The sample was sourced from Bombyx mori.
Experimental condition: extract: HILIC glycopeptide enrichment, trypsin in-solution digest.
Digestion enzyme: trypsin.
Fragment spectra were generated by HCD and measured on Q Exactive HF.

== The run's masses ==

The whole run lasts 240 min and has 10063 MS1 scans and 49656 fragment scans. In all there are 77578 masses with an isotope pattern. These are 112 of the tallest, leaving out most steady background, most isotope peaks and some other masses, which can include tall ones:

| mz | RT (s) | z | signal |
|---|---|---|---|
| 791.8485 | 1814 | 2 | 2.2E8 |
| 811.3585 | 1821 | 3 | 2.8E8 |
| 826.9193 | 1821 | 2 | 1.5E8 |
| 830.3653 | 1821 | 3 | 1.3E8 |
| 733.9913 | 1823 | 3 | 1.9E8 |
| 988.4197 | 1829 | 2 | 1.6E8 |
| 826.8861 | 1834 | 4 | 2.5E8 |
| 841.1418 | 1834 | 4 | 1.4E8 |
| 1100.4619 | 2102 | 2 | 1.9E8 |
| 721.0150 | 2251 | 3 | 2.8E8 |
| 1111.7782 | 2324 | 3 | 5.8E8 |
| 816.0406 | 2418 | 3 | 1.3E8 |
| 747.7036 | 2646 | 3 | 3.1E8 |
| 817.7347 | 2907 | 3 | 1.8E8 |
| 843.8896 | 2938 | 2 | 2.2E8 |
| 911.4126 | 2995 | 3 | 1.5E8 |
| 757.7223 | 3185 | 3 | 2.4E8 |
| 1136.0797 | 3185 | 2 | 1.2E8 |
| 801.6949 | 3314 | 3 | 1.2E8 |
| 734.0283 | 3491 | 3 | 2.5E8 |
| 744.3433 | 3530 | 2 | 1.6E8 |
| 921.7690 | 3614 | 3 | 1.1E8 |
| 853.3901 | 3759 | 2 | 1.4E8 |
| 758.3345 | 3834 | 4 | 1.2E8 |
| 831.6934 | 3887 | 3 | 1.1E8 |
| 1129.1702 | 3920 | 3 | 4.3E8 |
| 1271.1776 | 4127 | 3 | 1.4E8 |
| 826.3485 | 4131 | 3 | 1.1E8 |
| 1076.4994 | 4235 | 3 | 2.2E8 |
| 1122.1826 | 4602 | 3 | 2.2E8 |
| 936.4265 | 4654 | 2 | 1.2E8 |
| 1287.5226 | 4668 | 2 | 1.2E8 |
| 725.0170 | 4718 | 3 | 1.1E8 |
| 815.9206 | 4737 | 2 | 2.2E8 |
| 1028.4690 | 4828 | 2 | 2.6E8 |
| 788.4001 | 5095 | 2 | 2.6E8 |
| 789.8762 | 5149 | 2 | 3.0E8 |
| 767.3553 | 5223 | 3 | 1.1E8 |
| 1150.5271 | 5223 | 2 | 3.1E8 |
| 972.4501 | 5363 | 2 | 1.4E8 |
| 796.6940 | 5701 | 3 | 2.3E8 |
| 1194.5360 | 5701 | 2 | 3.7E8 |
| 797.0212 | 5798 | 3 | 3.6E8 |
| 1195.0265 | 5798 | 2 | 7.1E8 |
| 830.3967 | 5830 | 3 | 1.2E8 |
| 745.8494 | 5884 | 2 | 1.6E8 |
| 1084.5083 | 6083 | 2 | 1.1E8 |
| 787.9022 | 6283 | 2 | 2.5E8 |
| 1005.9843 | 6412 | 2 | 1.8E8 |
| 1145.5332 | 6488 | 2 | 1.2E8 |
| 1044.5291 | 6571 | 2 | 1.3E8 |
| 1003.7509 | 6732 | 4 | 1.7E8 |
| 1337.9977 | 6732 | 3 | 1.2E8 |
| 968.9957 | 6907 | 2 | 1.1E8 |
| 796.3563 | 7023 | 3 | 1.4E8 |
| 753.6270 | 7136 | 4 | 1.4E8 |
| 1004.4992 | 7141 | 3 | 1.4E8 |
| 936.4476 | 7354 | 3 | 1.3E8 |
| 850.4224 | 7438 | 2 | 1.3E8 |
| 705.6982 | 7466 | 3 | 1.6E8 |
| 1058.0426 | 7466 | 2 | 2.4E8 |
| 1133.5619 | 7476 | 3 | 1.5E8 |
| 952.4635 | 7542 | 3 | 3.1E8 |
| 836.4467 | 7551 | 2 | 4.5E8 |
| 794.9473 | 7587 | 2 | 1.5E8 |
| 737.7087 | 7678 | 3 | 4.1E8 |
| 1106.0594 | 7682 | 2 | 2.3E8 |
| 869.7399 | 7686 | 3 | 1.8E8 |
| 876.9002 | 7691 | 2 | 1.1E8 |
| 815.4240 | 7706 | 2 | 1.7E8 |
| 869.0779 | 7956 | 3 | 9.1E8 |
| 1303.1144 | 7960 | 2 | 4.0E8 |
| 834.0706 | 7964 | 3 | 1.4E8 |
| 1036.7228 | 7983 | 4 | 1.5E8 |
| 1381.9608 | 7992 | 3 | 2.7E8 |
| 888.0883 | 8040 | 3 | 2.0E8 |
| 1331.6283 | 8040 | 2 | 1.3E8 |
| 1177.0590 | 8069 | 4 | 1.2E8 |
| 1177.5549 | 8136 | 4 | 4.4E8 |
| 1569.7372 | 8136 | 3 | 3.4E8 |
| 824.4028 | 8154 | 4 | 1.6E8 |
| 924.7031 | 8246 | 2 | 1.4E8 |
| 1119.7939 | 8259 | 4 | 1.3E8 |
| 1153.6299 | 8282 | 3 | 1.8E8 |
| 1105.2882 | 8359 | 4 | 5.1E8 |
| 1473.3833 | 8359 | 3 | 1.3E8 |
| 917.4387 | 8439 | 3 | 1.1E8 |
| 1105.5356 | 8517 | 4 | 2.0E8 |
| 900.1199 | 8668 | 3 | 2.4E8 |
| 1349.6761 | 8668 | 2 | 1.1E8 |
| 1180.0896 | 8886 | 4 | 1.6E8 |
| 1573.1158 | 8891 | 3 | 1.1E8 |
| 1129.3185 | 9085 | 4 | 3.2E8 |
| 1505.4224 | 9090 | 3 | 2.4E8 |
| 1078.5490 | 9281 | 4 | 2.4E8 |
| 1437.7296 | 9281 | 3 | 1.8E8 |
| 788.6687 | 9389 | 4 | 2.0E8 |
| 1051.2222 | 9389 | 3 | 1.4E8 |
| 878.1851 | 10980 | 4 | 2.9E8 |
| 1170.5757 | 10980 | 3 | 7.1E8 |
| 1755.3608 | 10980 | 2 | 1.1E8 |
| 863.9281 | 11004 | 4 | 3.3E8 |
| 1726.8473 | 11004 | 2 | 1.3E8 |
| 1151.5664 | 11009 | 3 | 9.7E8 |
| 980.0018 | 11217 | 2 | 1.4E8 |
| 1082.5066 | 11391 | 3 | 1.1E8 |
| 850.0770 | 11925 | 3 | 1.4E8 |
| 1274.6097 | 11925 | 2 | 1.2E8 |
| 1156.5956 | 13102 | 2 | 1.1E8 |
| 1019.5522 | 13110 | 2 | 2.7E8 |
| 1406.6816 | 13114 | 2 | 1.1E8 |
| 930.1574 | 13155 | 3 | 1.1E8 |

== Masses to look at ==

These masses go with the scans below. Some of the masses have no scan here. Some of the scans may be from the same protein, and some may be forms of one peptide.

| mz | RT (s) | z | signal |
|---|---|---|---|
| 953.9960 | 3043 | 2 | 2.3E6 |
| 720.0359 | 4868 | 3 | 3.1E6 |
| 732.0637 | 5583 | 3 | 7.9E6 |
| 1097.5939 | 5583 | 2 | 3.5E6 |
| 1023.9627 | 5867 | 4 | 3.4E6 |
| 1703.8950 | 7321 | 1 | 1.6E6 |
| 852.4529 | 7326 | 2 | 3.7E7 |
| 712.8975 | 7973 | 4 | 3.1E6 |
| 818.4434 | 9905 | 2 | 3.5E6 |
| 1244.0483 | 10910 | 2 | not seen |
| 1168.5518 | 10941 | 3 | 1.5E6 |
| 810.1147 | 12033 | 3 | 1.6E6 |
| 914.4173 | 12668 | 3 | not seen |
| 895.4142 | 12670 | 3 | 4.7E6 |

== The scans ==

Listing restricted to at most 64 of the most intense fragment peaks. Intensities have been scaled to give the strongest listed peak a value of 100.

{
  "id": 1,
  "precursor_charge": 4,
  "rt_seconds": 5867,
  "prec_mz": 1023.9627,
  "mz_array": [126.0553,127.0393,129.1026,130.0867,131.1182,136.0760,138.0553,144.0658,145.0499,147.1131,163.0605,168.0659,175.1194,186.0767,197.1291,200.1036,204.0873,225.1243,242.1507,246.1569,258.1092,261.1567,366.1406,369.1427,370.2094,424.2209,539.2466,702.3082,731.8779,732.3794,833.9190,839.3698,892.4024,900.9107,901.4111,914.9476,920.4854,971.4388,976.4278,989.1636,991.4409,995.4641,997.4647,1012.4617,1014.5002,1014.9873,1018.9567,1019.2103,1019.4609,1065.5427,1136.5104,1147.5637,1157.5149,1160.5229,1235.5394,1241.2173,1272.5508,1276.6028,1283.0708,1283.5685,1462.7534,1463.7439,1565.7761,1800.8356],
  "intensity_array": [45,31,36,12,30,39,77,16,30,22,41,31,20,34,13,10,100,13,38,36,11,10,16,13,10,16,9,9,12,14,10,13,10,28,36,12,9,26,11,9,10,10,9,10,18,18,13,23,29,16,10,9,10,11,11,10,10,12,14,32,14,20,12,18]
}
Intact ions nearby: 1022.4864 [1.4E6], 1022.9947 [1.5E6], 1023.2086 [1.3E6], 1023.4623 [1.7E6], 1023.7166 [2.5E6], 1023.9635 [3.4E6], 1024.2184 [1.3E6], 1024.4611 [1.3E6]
Fragment matches:
147.11 → y1
261.16 → y2
424.22 → y3
539.25 → y4
702.31 → y5
839.37 → y6
976.43 → y7
900.91 → y14²⁺
1283.07 → y21²⁺
1241.22 → y31³⁺
242.15 → b2
370.21 → b3
1012.46 → b9
129.10 → y1-H2O
130.09 → y1-NH3
892.40 → y14-NH3²⁺
225.12 → b2-NH3
971.44 → b17-H2O²⁺
1018.96 → p-H2O⁴⁺
1019.21 → p-NH3⁴⁺
136.08 → immonium Y
901.41 → y14²⁺ iso1
1019.46 → p-NH3⁴⁺ iso1
1283.57 → y21²⁺ iso1
Proposed sequence: LQQEN(deam)AQQATEHFPHAQSEDPFSLDHQHHYDYNK as its M+2 isotope
Posterior probability: 45%
Close rivals: LQQENAQ(deam)QATEHFPHAQSEDPFSLDHQHHYDYNK as its M+2 isotope, probability 15%; LQQENAQQATEHFPHAQSEDPFSLDHQHHYDYNK as its M+3 isotope, probability 15%; LQQENAQQ(deam)ATEHFPHAQSEDPFSLDHQHHYDYNK as its M+2 isotope, probability 10%
A deamidated peptide is hard to tell from a heavier isotope of the unmodified one.
Protein: glycogenin glucosyltransferase (A0A8R2QV66)

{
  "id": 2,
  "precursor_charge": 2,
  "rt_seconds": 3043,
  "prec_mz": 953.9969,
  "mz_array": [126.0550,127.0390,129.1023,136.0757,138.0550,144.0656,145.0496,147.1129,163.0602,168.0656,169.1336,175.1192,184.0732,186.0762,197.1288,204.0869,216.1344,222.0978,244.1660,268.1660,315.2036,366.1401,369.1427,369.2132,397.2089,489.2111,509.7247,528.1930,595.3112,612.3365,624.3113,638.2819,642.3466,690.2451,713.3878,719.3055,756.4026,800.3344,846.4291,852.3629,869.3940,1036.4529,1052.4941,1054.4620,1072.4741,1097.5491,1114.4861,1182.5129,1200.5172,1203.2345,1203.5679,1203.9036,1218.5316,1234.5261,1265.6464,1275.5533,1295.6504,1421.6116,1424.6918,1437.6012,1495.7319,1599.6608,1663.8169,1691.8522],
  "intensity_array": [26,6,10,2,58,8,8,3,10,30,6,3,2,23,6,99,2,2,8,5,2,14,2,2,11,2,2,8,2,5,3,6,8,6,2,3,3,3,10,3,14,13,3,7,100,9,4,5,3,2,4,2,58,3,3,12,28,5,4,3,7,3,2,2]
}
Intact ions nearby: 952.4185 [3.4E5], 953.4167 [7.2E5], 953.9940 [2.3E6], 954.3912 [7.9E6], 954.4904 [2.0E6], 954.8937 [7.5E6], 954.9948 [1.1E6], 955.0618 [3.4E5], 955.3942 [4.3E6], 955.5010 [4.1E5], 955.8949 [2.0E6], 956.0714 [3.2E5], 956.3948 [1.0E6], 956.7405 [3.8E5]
Fragment matches:
147.11 → y1
244.17 → y2
315.20 → y3
642.35 → y6
713.39 → y7
1097.55 → y11
1295.65 → y13
1424.69 → y14
1495.73 → y15
1691.85 → y17
846.43 → y17²⁺
216.13 → b2
612.34 → b6
1265.65 → b13
1663.82 → b17
129.10 → y1-H2O
595.31 → b6-NH3
Proposed sequence: SKPVAEPTPSEAAPTEAPK
Posterior probability: 90%
Close rivals: none in contention
Protein: glycogenin glucosyltransferase (A0A8R2QV66)

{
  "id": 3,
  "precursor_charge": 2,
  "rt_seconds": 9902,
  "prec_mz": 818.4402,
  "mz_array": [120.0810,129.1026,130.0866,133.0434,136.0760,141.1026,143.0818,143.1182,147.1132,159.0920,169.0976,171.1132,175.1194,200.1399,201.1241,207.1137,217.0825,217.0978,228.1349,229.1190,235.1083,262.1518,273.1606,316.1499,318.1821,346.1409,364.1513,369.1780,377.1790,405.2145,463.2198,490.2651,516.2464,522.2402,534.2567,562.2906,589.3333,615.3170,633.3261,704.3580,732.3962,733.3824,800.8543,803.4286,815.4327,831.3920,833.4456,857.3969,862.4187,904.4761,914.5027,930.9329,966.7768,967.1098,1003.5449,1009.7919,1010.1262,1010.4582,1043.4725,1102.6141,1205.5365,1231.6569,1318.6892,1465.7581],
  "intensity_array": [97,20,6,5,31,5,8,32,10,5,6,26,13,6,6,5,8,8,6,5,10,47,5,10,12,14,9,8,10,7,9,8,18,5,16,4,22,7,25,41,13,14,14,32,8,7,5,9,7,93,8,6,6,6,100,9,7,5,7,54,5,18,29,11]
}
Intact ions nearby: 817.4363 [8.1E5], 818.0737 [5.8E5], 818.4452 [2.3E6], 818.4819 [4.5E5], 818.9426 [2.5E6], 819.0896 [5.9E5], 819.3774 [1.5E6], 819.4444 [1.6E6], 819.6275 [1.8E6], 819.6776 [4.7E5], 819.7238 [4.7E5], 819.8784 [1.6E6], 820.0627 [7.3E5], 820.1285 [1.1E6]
Fragment matches:
175.12 → y1
262.15 → y2
377.18 → y3
490.27 → y4
589.33 → y5
704.36 → y6
803.43 → y7
904.48 → y8
1003.54 → y9
1102.61 → y10
1231.66 → y11
1318.69 → y12
1465.76 → y13
733.38 → y13²⁺
171.11 → b2
318.18 → b3
405.21 → b4
534.26 → b5
633.33 → b6
732.40 → b7
833.45 → b8
516.25 → b5-H2O
615.32 → b6-H2O
815.43 → b8-H2O
914.50 → b9-H2O
143.12 → a2
201.12 → int. VT
207.11 → int. FS-CO
217.08 → int. SE
217.10 → int. FS-H2O
229.12 → int. EV
235.11 → int. FS
316.15 → int. SEV
346.14 → int. FSE-H2O
364.15 → int. FSE
463.22 → int. VFSE
120.08 → immonium F
Proposed sequence: AVFSEVVTVDVLDSR
Posterior probability: 99%
Close rivals: none in contention
Protein: glycogenin glucosyltransferase (A0A8R2QV66)

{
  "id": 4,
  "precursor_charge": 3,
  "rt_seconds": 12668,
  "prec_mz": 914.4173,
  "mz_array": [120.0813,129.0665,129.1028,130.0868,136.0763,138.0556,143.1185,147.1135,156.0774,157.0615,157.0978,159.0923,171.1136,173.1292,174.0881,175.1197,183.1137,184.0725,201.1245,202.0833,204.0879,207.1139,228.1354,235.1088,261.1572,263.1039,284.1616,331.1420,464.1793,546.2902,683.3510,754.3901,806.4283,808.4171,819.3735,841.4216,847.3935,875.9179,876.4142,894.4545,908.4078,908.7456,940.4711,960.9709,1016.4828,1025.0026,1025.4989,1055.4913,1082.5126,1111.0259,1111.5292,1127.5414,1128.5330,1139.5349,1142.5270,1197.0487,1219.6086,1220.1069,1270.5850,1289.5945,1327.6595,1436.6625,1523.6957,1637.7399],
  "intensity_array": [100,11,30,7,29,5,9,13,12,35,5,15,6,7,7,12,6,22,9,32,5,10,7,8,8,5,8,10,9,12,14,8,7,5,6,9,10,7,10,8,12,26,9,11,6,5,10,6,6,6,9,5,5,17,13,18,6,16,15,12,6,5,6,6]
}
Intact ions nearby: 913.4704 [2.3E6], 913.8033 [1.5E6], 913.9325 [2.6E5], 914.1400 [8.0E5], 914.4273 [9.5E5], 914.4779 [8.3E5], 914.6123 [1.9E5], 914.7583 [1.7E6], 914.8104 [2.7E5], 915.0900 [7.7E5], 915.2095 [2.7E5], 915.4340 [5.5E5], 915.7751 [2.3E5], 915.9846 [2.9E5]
Fragment matches:
147.11 → y1
261.16 → y2
546.29 → y5
683.35 → y6
754.39 → y7
940.47 → y8
1055.49 → y9
1142.53 → y10
1289.59 → y11
1436.66 → y12
1523.70 → y13
1637.74 → y14
819.37 → y14²⁺
875.92 → y15²⁺
960.97 → y17²⁺
1025.00 → y18²⁺
1082.51 → y19²⁺
1111.03 → y20²⁺
1139.53 → y21²⁺
1197.05 → y22²⁺
1270.59 → y23²⁺
847.39 → y23³⁺
202.08 → b2
464.18 → b4
129.10 → y1-H2O
130.09 → y1-NH3
1016.48 → y18-NH3²⁺
184.07 → b2-H2O
331.14 → b3-H2O
174.09 → a2
908.41 → p-H2O³⁺
908.75 → p-NH3³⁺
143.12 → int. GL-CO
171.11 → int. GL
207.11 → int. SF-CO
228.14 → int. LN
235.11 → int. SF
263.10 → int. FD
120.08 → immonium F
159.09 → immonium W
876.41 → y15²⁺ iso1
1025.50 → y18²⁺ iso1
1111.53 → y20²⁺ iso1
Proposed sequence: (cam)-GSFDGGDQGLLNSFFSDWAHGDINK
Posterior probability: 70%
Close rivals: none in contention
Protein: glycogenin glucosyltransferase (A0A8R2QV66), if the peptide is right

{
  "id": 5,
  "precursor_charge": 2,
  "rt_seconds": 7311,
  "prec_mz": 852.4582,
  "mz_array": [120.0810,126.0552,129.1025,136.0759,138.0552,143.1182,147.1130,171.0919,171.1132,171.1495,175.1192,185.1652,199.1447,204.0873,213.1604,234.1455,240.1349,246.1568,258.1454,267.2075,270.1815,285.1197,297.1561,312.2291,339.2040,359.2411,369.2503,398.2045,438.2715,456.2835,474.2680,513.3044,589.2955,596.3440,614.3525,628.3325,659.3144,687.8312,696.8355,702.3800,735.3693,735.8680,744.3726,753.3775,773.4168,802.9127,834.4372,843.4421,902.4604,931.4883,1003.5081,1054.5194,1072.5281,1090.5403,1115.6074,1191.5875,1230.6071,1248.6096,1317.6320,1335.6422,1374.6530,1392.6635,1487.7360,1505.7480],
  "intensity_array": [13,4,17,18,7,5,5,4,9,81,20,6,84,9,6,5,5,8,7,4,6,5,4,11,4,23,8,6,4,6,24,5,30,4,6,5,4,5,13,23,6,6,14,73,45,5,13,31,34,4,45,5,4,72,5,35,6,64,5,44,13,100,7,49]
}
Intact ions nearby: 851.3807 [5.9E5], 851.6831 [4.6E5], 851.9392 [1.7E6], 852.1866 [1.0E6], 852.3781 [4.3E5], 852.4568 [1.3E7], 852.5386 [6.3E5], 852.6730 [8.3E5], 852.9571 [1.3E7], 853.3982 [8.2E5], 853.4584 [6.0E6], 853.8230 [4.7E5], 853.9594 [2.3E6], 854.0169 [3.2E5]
Fragment matches:
175.12 → y1
246.16 → y2
359.24 → y3
474.27 → y4
589.30 → y5
702.38 → y6
773.42 → y7
902.46 → y8
1003.51 → y9
1090.54 → y10
1191.59 → y11
1248.61 → y12
1335.64 → y13
1392.66 → y14
696.84 → y14²⁺
1505.75 → y15
753.38 → y15²⁺
802.91 → y16²⁺
199.14 → b2
312.23 → b3
369.25 → b4
456.28 → b5
513.30 → b6
614.35 → b7
1115.61 → b12
1072.53 → y10-H2O
1317.63 → y13-H2O
659.31 → y13-H2O²⁺
1374.65 → y14-H2O
687.83 → y14-H2O²⁺
1487.74 → y15-H2O
744.37 → y15-H2O²⁺
438.27 → b5-H2O
596.34 → b7-H2O
171.15 → a2
843.44 → p-H2O²⁺
143.12 → int. LG-CO
171.11 → int. LG
185.17 → int. VL-CO
213.16 → int. VL
240.13 → int. LGS-H2O
258.15 → int. LGS
270.18 → int. VLG
Proposed sequence: VVLGSGTSTEAIDDLAR
Posterior probability: 99%
Close rivals: none in contention
Protein: glycogenin glucosyltransferase (A0A8R2QV66)

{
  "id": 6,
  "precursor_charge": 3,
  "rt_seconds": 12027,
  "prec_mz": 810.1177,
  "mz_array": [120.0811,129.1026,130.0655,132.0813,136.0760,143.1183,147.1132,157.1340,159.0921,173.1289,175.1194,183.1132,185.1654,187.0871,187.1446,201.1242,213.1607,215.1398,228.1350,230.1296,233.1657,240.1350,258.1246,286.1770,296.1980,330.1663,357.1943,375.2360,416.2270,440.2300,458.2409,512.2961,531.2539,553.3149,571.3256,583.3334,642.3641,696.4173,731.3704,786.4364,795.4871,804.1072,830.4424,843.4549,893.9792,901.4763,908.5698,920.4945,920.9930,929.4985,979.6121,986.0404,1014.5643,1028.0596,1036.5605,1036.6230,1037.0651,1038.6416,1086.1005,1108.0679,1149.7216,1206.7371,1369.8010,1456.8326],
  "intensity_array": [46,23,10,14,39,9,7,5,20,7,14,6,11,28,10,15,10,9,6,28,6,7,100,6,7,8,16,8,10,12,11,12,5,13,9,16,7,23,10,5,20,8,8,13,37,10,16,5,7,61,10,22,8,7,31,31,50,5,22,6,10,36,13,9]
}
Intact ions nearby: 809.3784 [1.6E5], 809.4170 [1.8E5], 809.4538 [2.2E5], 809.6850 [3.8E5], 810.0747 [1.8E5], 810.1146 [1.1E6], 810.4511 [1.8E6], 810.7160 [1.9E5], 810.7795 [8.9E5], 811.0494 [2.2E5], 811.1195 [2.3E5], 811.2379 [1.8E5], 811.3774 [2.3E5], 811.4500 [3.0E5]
Fragment matches:
175.12 → y1
375.24 → y3
512.30 → y4
583.33 → y5
696.42 → y6
795.49 → y7
908.57 → y8
979.61 → y9
1036.62 → y10
1149.72 → y11
1206.74 → y12
1369.80 → y13
1456.83 → y14
786.44 → y15²⁺
843.45 → y16²⁺
893.98 → y17²⁺
929.50 → y18²⁺
986.04 → y19²⁺
1036.56 → y20²⁺
1086.10 → y21²⁺
258.12 → b2
357.19 → b3
458.24 → b4
571.33 → b5
642.36 → b6
920.49 → y18-H2O²⁺
920.99 → y18-NH3²⁺
1028.06 → y20-NH3²⁺
440.23 → b4-H2O
553.31 → b5-H2O
230.13 → a2
804.11 → p-H2O³⁺
173.13 → int. VT-CO
183.11 → int. VT-H2O
185.17 → int. LV-CO
187.14 → int. TL-CO
201.12 → int. VT
213.16 → int. LV
215.14 → int. TL
228.14 → int. GLG
286.18 → int. TLA
136.08 → immonium Y
159.09 → immonium W
1037.07 → y20²⁺ iso1
Proposed sequence: AWVTLATNDSYGLGALVLAHSLR
Posterior probability: 99%
Close rivals: none in contention
Protein: glycogenin glucosyltransferase (A0A8R2QV66)

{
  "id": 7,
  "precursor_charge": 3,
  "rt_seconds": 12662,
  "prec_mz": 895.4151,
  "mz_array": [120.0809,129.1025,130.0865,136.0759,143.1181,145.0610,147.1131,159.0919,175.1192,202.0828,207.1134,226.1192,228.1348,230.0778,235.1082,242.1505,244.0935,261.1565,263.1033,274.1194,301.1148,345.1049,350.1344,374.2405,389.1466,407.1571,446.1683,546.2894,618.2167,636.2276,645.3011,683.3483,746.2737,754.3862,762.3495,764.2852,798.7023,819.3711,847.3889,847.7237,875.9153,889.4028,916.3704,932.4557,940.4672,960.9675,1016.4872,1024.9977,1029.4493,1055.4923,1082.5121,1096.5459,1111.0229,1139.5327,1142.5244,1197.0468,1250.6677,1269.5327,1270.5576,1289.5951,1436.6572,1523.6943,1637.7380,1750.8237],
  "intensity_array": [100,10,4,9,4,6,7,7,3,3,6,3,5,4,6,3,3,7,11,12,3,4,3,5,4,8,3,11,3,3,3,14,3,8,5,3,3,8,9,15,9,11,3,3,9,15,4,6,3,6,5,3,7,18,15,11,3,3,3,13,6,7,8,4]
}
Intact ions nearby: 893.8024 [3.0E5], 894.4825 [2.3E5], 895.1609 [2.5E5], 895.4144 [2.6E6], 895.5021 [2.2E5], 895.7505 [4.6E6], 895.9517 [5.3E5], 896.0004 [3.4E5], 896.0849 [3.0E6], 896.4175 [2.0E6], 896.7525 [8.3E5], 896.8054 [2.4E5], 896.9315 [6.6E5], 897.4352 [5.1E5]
Fragment matches:
147.11 → y1
261.16 → y2
374.24 → y3
546.29 → y5
683.35 → y6
754.39 → y7
940.47 → y8
1055.49 → y9
1142.52 → y10
1289.60 → y11
645.30 → y11²⁺
1436.66 → y12
1523.69 → y13
762.35 → y13²⁺
1637.74 → y14
819.37 → y14²⁺
1750.82 → y15
875.92 → y15²⁺
932.46 → y16²⁺
960.97 → y17²⁺
1025.00 → y18²⁺
1082.51 → y19²⁺
1111.02 → y20²⁺
1139.53 → y21²⁺
1197.05 → y22²⁺
847.39 → y23³⁺
145.06 → b2
407.16 → b4
636.23 → b7
764.29 → b8
129.10 → y1-H2O
130.09 → y1-NH3
1016.49 → y18-NH3²⁺
274.12 → b3-H2O
389.15 → b4-H2O
446.17 → b5-H2O
618.22 → b7-H2O
746.27 → b8-H2O
889.40 → p-H2O³⁺
202.08 → int. NS
207.11 → int. SF-CO
228.13 → int. LN
230.08 → int. DGG
235.11 → int. SF
244.09 → int. DQ
263.10 → int. FD
301.11 → int. GDQ
345.10 → int. DGGD
350.13 → int. SFD
120.08 → immonium F
159.09 → immonium W
847.72 → y23³⁺ iso1
Proposed sequence: GSFDGGDQGLLNSFFSDWAHGDINK
Posterior probability: 99%
Close rivals: none in contention
Protein: glycogenin glucosyltransferase (A0A8R2QV66)

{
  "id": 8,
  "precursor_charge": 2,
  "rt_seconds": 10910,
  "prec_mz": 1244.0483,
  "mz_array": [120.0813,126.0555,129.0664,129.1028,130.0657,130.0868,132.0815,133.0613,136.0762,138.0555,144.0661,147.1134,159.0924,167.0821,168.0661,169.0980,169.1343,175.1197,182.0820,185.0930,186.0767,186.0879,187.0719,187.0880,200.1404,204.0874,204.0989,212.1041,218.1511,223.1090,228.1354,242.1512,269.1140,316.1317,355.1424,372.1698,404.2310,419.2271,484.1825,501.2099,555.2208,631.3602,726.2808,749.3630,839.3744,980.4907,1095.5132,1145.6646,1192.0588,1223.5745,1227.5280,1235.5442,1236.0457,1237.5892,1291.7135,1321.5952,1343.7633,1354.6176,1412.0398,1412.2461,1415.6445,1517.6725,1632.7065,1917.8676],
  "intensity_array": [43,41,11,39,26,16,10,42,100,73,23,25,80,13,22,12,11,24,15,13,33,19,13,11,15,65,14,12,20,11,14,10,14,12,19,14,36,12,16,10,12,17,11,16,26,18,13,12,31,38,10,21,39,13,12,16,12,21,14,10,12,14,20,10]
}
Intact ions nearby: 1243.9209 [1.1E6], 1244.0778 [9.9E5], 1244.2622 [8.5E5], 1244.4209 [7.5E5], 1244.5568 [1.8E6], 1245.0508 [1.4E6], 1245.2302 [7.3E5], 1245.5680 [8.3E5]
Fragment matches:
147.11 → y1
218.15 → y2
404.23 → y3
631.36 → y5
980.49 → y8
1095.51 → y9
1223.57 → y11
355.14 → b3
484.18 → b4
555.22 → b5
726.28 → b7
839.37 → b8
129.10 → y1-H2O
130.09 → y1-NH3
200.14 → y2-H2O
120.08 → immonium F
136.08 → immonium Y
159.09 → immonium W
Proposed sequence: (pyro)-QGWEAGNIDYM(ox)GADSFDNIWAK
Posterior probability: 99%
Close rivals: none in contention
Protein: glycogenin glucosyltransferase (A0A8R2QV66)

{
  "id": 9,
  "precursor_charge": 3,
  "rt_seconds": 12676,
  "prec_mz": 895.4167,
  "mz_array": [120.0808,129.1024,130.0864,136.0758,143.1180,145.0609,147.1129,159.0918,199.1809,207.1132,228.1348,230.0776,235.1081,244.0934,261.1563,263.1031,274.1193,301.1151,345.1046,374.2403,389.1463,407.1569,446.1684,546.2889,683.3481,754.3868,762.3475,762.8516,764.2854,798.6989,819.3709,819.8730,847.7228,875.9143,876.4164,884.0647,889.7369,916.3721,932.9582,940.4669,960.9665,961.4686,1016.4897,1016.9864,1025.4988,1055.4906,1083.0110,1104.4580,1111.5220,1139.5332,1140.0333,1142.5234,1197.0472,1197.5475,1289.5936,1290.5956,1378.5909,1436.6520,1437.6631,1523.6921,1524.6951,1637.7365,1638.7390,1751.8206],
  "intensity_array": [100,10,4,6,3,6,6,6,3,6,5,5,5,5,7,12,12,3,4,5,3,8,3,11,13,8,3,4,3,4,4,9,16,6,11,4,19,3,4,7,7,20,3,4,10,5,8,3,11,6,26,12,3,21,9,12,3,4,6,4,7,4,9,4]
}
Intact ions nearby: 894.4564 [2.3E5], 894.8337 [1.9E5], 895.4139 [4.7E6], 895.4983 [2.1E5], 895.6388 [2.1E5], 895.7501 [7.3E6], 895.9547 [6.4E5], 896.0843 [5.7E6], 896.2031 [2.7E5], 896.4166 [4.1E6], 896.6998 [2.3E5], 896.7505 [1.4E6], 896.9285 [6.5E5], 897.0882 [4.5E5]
Same precursor as scan 7 and at about the same time. The peaks in common include that scan's y13, y13²⁺, y14, y14²⁺, y15²⁺, y17²⁺, y21²⁺ and y22²⁺.
Fragment matches:
147.11 → y1
261.16 → y2
374.24 → y3
546.29 → y5
683.35 → y6
754.39 → y7
940.47 → y8
1055.49 → y9
1142.52 → y10
1289.59 → y11
1436.65 → y12
1523.69 → y13
762.35 → y13²⁺
1637.74 → y14
819.37 → y14²⁺
875.91 → y15²⁺
960.97 → y17²⁺
1139.53 → y21²⁺
1197.05 → y22²⁺
145.06 → b2
407.16 → b4
764.29 → b8
129.10 → y1-H2O
130.09 → y1-NH3
1016.49 → y18-NH3²⁺
274.12 → b3-H2O
389.15 → b4-H2O
446.17 → b5-H2O
916.37 → b10-H2O
1378.59 → b14-NH3
889.74 → p-NH3³⁺
207.11 → int. SF-CO
228.13 → int. LN
230.08 → int. DGG
235.11 → int. SF
244.09 → int. DQ
263.10 → int. FD
301.12 → int. GDQ
345.10 → int. DGGD
120.08 → immonium F
159.09 → immonium W
762.85 → y13²⁺ iso1
876.42 → y15²⁺ iso1
1016.99 → y18-NH3²⁺ iso1
1290.60 → y11 iso1
1437.66 → y12 iso1
1524.70 → y13 iso1
1638.74 → y14 iso1
Proposed sequence: GSFDGGDQGLLNSFFSDWAHGDINK
Posterior probability: 99%
Close rivals: none in contention
Protein: glycogenin glucosyltransferase (A0A8R2QV66)

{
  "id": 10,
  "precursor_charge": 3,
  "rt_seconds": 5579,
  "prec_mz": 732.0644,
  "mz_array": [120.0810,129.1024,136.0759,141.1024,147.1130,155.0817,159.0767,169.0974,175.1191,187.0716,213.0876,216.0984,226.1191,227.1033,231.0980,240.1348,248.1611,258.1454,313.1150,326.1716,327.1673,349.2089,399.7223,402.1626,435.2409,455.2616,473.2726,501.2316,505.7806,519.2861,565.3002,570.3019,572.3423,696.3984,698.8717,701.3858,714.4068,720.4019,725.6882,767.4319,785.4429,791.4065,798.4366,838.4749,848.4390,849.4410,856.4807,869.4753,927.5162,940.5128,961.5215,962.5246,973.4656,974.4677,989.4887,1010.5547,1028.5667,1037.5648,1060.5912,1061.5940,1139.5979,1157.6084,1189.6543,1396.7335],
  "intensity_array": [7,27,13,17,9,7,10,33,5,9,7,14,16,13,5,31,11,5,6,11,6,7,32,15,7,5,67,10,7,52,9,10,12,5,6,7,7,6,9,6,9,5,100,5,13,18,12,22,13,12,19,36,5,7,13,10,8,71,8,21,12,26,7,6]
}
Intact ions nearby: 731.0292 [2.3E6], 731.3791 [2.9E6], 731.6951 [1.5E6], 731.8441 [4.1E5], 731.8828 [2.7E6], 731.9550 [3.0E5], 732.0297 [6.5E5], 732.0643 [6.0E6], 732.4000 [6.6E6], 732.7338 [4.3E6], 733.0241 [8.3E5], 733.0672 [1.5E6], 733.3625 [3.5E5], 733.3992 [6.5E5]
Fragment matches:
147.11 → y1
248.16 → y2
473.27 → y4
572.34 → y5
701.39 → y6
798.44 → y7
399.72 → y7²⁺
869.48 → y8
435.24 → y8²⁺
940.51 → y9
1037.56 → y10
519.29 → y10²⁺
258.15 → b2
714.41 → b6
785.44 → b7
856.48 → b8
927.52 → b9
1028.57 → b10
1157.61 → b11
1396.73 → b14
698.87 → b14²⁺
129.10 → y1-H2O
455.26 → y4-H2O
240.13 → b2-H2O
696.40 → b6-H2O
767.43 → b7-H2O
838.47 → b8-H2O
1010.55 → b10-H2O
505.78 → b10-H2O²⁺
1139.60 → b11-H2O
570.30 → b11-H2O²⁺
141.10 → int. PA-CO
169.10 → int. PA
213.09 → int. ET-H2O
226.12 → int. PQ
227.10 → int. EP
231.10 → int. ET
326.17 → int. PEV
327.17 → int. PQT
565.30 → int. PAAPEV
Proposed sequence: EKIETIAAATEPAAPEVPQTK
Posterior probability: 99%
Close rivals: none in contention
Protein: glycogenin glucosyltransferase (A0A8R2QV66)
Probable second peptide in the scan: DASGAVIEEQITTK, charge 2, m/z 731.38; its peaks: b2 187.07, y3 349.21, b5 402.16, b6 501.23, y7 848.44, y8 961.52, y9 1060.59

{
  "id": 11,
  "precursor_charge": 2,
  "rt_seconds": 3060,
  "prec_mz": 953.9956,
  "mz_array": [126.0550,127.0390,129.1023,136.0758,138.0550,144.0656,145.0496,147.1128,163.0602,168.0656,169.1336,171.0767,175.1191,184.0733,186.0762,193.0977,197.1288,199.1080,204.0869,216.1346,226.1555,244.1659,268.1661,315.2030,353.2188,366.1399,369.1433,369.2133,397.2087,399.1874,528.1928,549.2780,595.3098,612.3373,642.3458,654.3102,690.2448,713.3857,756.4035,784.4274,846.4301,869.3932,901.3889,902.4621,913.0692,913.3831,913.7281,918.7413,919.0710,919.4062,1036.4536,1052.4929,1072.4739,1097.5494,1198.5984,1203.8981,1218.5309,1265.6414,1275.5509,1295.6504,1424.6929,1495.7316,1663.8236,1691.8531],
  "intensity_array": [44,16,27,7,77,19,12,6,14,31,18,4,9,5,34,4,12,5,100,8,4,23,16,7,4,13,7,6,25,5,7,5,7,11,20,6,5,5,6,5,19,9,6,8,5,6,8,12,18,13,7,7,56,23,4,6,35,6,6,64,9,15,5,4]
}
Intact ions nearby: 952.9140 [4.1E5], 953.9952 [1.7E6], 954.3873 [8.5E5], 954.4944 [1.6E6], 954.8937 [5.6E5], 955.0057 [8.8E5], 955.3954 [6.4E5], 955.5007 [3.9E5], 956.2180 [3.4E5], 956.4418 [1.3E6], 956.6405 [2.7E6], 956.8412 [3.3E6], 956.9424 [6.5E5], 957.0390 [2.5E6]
The same precursor as scan 2 and at about the same time. Shared peaks include that scan's y6, y7, y11, y13, y14, y15, y17 and y17²⁺.
Fragment matches:
147.11 → y1
244.17 → y2
315.20 → y3
642.35 → y6
713.39 → y7
784.43 → y8
1097.55 → y11
549.28 → y11²⁺
1198.60 → y12
1295.65 → y13
1424.69 → y14
1495.73 → y15
1691.85 → y17
846.43 → y17²⁺
216.13 → b2
612.34 → b6
1265.64 → b13
1663.82 → b17
129.10 → y1-H2O
226.16 → y2-H2O
199.11 → b2-NH3
595.31 → b6-NH3
268.17 → int. PVA
397.21 → int. PVAE
399.19 → int. AEPT
Proposed sequence: SKPVAEPTPSEAAPTEAPK
Posterior probability: 99%
Close rivals: none in contention
Protein: glycogenin glucosyltransferase (A0A8R2QV66)

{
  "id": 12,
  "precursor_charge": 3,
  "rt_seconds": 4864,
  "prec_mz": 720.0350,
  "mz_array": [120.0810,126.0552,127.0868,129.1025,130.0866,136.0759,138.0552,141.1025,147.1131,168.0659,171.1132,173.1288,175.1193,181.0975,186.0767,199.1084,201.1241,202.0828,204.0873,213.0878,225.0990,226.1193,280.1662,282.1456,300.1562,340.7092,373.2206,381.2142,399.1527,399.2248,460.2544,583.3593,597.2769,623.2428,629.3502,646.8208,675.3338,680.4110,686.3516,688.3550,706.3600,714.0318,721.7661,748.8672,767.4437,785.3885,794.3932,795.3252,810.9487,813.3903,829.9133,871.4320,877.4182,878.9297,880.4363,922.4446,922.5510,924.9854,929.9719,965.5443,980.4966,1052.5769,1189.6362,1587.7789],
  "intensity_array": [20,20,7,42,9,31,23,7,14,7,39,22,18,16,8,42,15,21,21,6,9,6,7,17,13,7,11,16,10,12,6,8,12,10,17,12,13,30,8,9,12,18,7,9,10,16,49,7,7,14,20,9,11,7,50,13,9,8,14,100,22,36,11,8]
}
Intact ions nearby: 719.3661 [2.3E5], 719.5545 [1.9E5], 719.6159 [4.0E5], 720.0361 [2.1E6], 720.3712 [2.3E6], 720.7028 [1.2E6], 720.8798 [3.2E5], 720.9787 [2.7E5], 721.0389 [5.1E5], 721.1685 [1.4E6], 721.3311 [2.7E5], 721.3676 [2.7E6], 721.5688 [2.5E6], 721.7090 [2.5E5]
Fragment matches:
175.12 → y1
373.22 → y3
583.36 → y5
680.41 → y6
340.71 → y6²⁺
767.44 → y7
965.54 → y9
1052.58 → y10
1189.64 → y11
688.36 → y13²⁺
1587.78 → y15
794.39 → y15²⁺
829.91 → y16²⁺
880.44 → y17²⁺
929.97 → y18²⁺
980.50 → y19²⁺
686.35 → y20³⁺
199.11 → b2
300.16 → b3
399.22 → b4
597.28 → b12²⁺
785.39 → y15-H2O²⁺
871.43 → y17-H2O²⁺
181.10 → b2-H2O
282.15 → b3-H2O
381.21 → b4-H2O
171.11 → a2
714.03 → p-H2O³⁺
173.13 → int. TV-CO
201.12 → int. TV
213.09 → int. PD
225.10 → int. HS
399.15 → int. PDAD
623.24 → int. PDADHS
Proposed sequence: TPTVTAPDADHSPTSPPLPTR
Posterior probability: 99%
Close rivals: none in contention
Protein: glycogenin glucosyltransferase (A0A8R2QV66)

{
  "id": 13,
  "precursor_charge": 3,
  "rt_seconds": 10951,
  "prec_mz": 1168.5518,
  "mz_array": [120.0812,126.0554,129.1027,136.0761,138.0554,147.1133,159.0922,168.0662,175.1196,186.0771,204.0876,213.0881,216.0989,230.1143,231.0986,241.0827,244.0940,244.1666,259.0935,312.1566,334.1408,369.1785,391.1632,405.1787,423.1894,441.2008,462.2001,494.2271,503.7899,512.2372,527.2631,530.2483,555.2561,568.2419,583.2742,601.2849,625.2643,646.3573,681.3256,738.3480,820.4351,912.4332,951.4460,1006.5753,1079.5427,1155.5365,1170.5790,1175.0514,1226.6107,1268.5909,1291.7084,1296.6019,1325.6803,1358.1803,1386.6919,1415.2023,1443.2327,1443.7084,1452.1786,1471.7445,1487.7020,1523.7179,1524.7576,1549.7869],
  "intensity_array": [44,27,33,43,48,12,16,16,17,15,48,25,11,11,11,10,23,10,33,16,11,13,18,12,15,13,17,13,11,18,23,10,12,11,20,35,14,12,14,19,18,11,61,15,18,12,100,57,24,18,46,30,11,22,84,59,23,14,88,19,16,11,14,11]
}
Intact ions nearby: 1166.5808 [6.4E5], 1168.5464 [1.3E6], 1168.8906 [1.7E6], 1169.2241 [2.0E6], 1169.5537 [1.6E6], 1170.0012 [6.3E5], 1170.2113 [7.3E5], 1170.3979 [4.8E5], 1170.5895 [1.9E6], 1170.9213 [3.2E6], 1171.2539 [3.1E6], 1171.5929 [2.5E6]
Fragment matches:
147.11 → y1
951.45 → y8
1079.54 → y9
1226.61 → y10
1325.68 → y11
1175.05 → y20²⁺
1296.60 → y22²⁺
1452.18 → y25²⁺
1487.70 → y26²⁺
259.09 → b2
530.25 → b5
601.28 → b6
912.43 → b9
1155.54 → b11
129.10 → y1-H2O
241.08 → b2-H2O
441.20 → b4-H2O
512.24 → b5-H2O
583.27 → b6-H2O
1268.59 → b23-NH3²⁺
231.10 → a2
230.11 → int. SAA
312.16 → int. PDV
369.18 → int. PDVG
555.26 → int. PDVGW
120.08 → immonium F
159.09 → immonium W
Proposed sequence: EELSAAPDVGWPDC(cam)FNSGVFVFKPSNETFEK
Posterior probability: 90%
Close rivals: none in contention
Protein: glycogenin glucosyltransferase (A0A8R2QV66)

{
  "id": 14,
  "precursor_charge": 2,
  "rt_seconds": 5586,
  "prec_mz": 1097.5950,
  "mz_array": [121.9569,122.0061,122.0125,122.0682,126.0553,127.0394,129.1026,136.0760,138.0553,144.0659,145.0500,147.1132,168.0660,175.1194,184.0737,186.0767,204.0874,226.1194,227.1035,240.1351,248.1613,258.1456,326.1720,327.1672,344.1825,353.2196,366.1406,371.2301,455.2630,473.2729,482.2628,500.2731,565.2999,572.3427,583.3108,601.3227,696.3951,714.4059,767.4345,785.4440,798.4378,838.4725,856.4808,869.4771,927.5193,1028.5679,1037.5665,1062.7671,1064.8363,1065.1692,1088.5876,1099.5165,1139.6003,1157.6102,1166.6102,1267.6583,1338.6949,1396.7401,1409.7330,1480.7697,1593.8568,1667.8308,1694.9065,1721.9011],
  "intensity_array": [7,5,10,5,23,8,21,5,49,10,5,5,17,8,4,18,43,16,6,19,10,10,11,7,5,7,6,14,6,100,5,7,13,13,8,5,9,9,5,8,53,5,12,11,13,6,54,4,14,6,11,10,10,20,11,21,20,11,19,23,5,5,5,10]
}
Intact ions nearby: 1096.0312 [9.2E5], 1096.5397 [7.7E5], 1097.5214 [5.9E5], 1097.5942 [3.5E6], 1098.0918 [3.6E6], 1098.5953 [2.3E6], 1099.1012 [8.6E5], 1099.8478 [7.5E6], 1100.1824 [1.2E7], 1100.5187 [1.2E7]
The same neutral mass as scan 10, at another charge and at about the same time. Recurring here: scan 10's b14, y1, y2, y4, y5, y7, y8 and y10.
Fragment matches:
147.11 → y1
248.16 → y2
473.27 → y4
572.34 → y5
798.44 → y7
869.48 → y8
1037.57 → y10
1166.61 → y11
1267.66 → y12
1338.69 → y13
1409.73 → y14
1480.77 → y15
1593.86 → y16
1694.91 → y17
258.15 → b2
371.23 → b3
500.27 → b4
601.32 → b5
714.41 → b6
785.44 → b7
856.48 → b8
927.52 → b9
1028.57 → b10
1157.61 → b11
1396.74 → b14
1721.90 → b17
129.10 → y1-H2O
455.26 → y4-H2O
240.14 → b2-H2O
353.22 → b3-H2O
482.26 → b4-H2O
583.31 → b5-H2O
696.40 → b6-H2O
767.43 → b7-H2O
838.47 → b8-H2O
1139.60 → b11-H2O
1088.59 → p-H2O²⁺
226.12 → int. PQ
227.10 → int. EP
326.17 → int. PEV
327.17 → int. PQT
344.18 → int. IET
565.30 → int. PAAPEV
Proposed sequence: EKIETIAAATEPAAPEVPQTK
Posterior probability: 99%
Close rivals: none in contention
Protein: glycogenin glucosyltransferase (A0A8R2QV66)

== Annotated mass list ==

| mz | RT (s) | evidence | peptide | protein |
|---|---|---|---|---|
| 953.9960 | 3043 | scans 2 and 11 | SKPVAEPTPSEAAPTEAPK | glycogenin glucosyltransferase (A0A8R2QV66) |
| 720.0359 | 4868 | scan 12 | TPTVTAPDADHSPTSPPLPTR | glycogenin glucosyltransferase (A0A8R2QV66) |
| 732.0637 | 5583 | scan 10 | EKIETIAAATEPAAPEVPQTK | glycogenin glucosyltransferase (A0A8R2QV66) |
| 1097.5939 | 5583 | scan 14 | EKIETIAAATEPAAPEVPQTK | glycogenin glucosyltransferase (A0A8R2QV66) |
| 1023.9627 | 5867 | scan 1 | LQQEN(deam)AQQATEHFPHAQSEDPFSLDHQHHYDYNK as its M+2 isotope (uncertain) | glycogenin glucosyltransferase (A0A8R2QV66) |
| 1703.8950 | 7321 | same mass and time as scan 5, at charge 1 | VVLGSGTSTEAIDDLAR | glycogenin glucosyltransferase (A0A8R2QV66) |
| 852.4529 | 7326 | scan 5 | VVLGSGTSTEAIDDLAR | glycogenin glucosyltransferase (A0A8R2QV66) |
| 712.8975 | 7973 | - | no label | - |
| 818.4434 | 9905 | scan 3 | AVFSEVVTVDVLDSR | glycogenin glucosyltransferase (A0A8R2QV66) |
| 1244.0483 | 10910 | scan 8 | (pyro)-QGWEAGNIDYM(ox)GADSFDNIWAK | glycogenin glucosyltransferase (A0A8R2QV66) |
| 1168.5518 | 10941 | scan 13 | EELSAAPDVGWPDC(cam)FNSGVFVFKPSNETFEK | glycogenin glucosyltransferase (A0A8R2QV66) |
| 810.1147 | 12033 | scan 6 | AWVTLATNDSYGLGALVLAHSLR | glycogenin glucosyltransferase (A0A8R2QV66) |
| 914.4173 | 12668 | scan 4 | (cam)-GSFDGGDQGLLNSFFSDWAHGDINK (uncertain) | glycogenin glucosyltransferase (A0A8R2QV66), if the peptide is right |
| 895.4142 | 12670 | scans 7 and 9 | GSFDGGDQGLLNSFFSDWAHGDINK | glycogenin glucosyltransferase (A0A8R2QV66) |

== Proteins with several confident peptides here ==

- Scans 1, 2, 3, 5, 6, 7, 8, 9, 10, 11, 12, 13 and 14: 10 peptides of glycogenin glucosyltransferase (A0A8R2QV66). These scans cover residues 5-27, 53-67, 118-148, 157-181, 363-396, 693-709, 711-732, 1040-1060, 1172-1192 and 1223-1241 of its 1274 residues. Scan 4 may belong here too.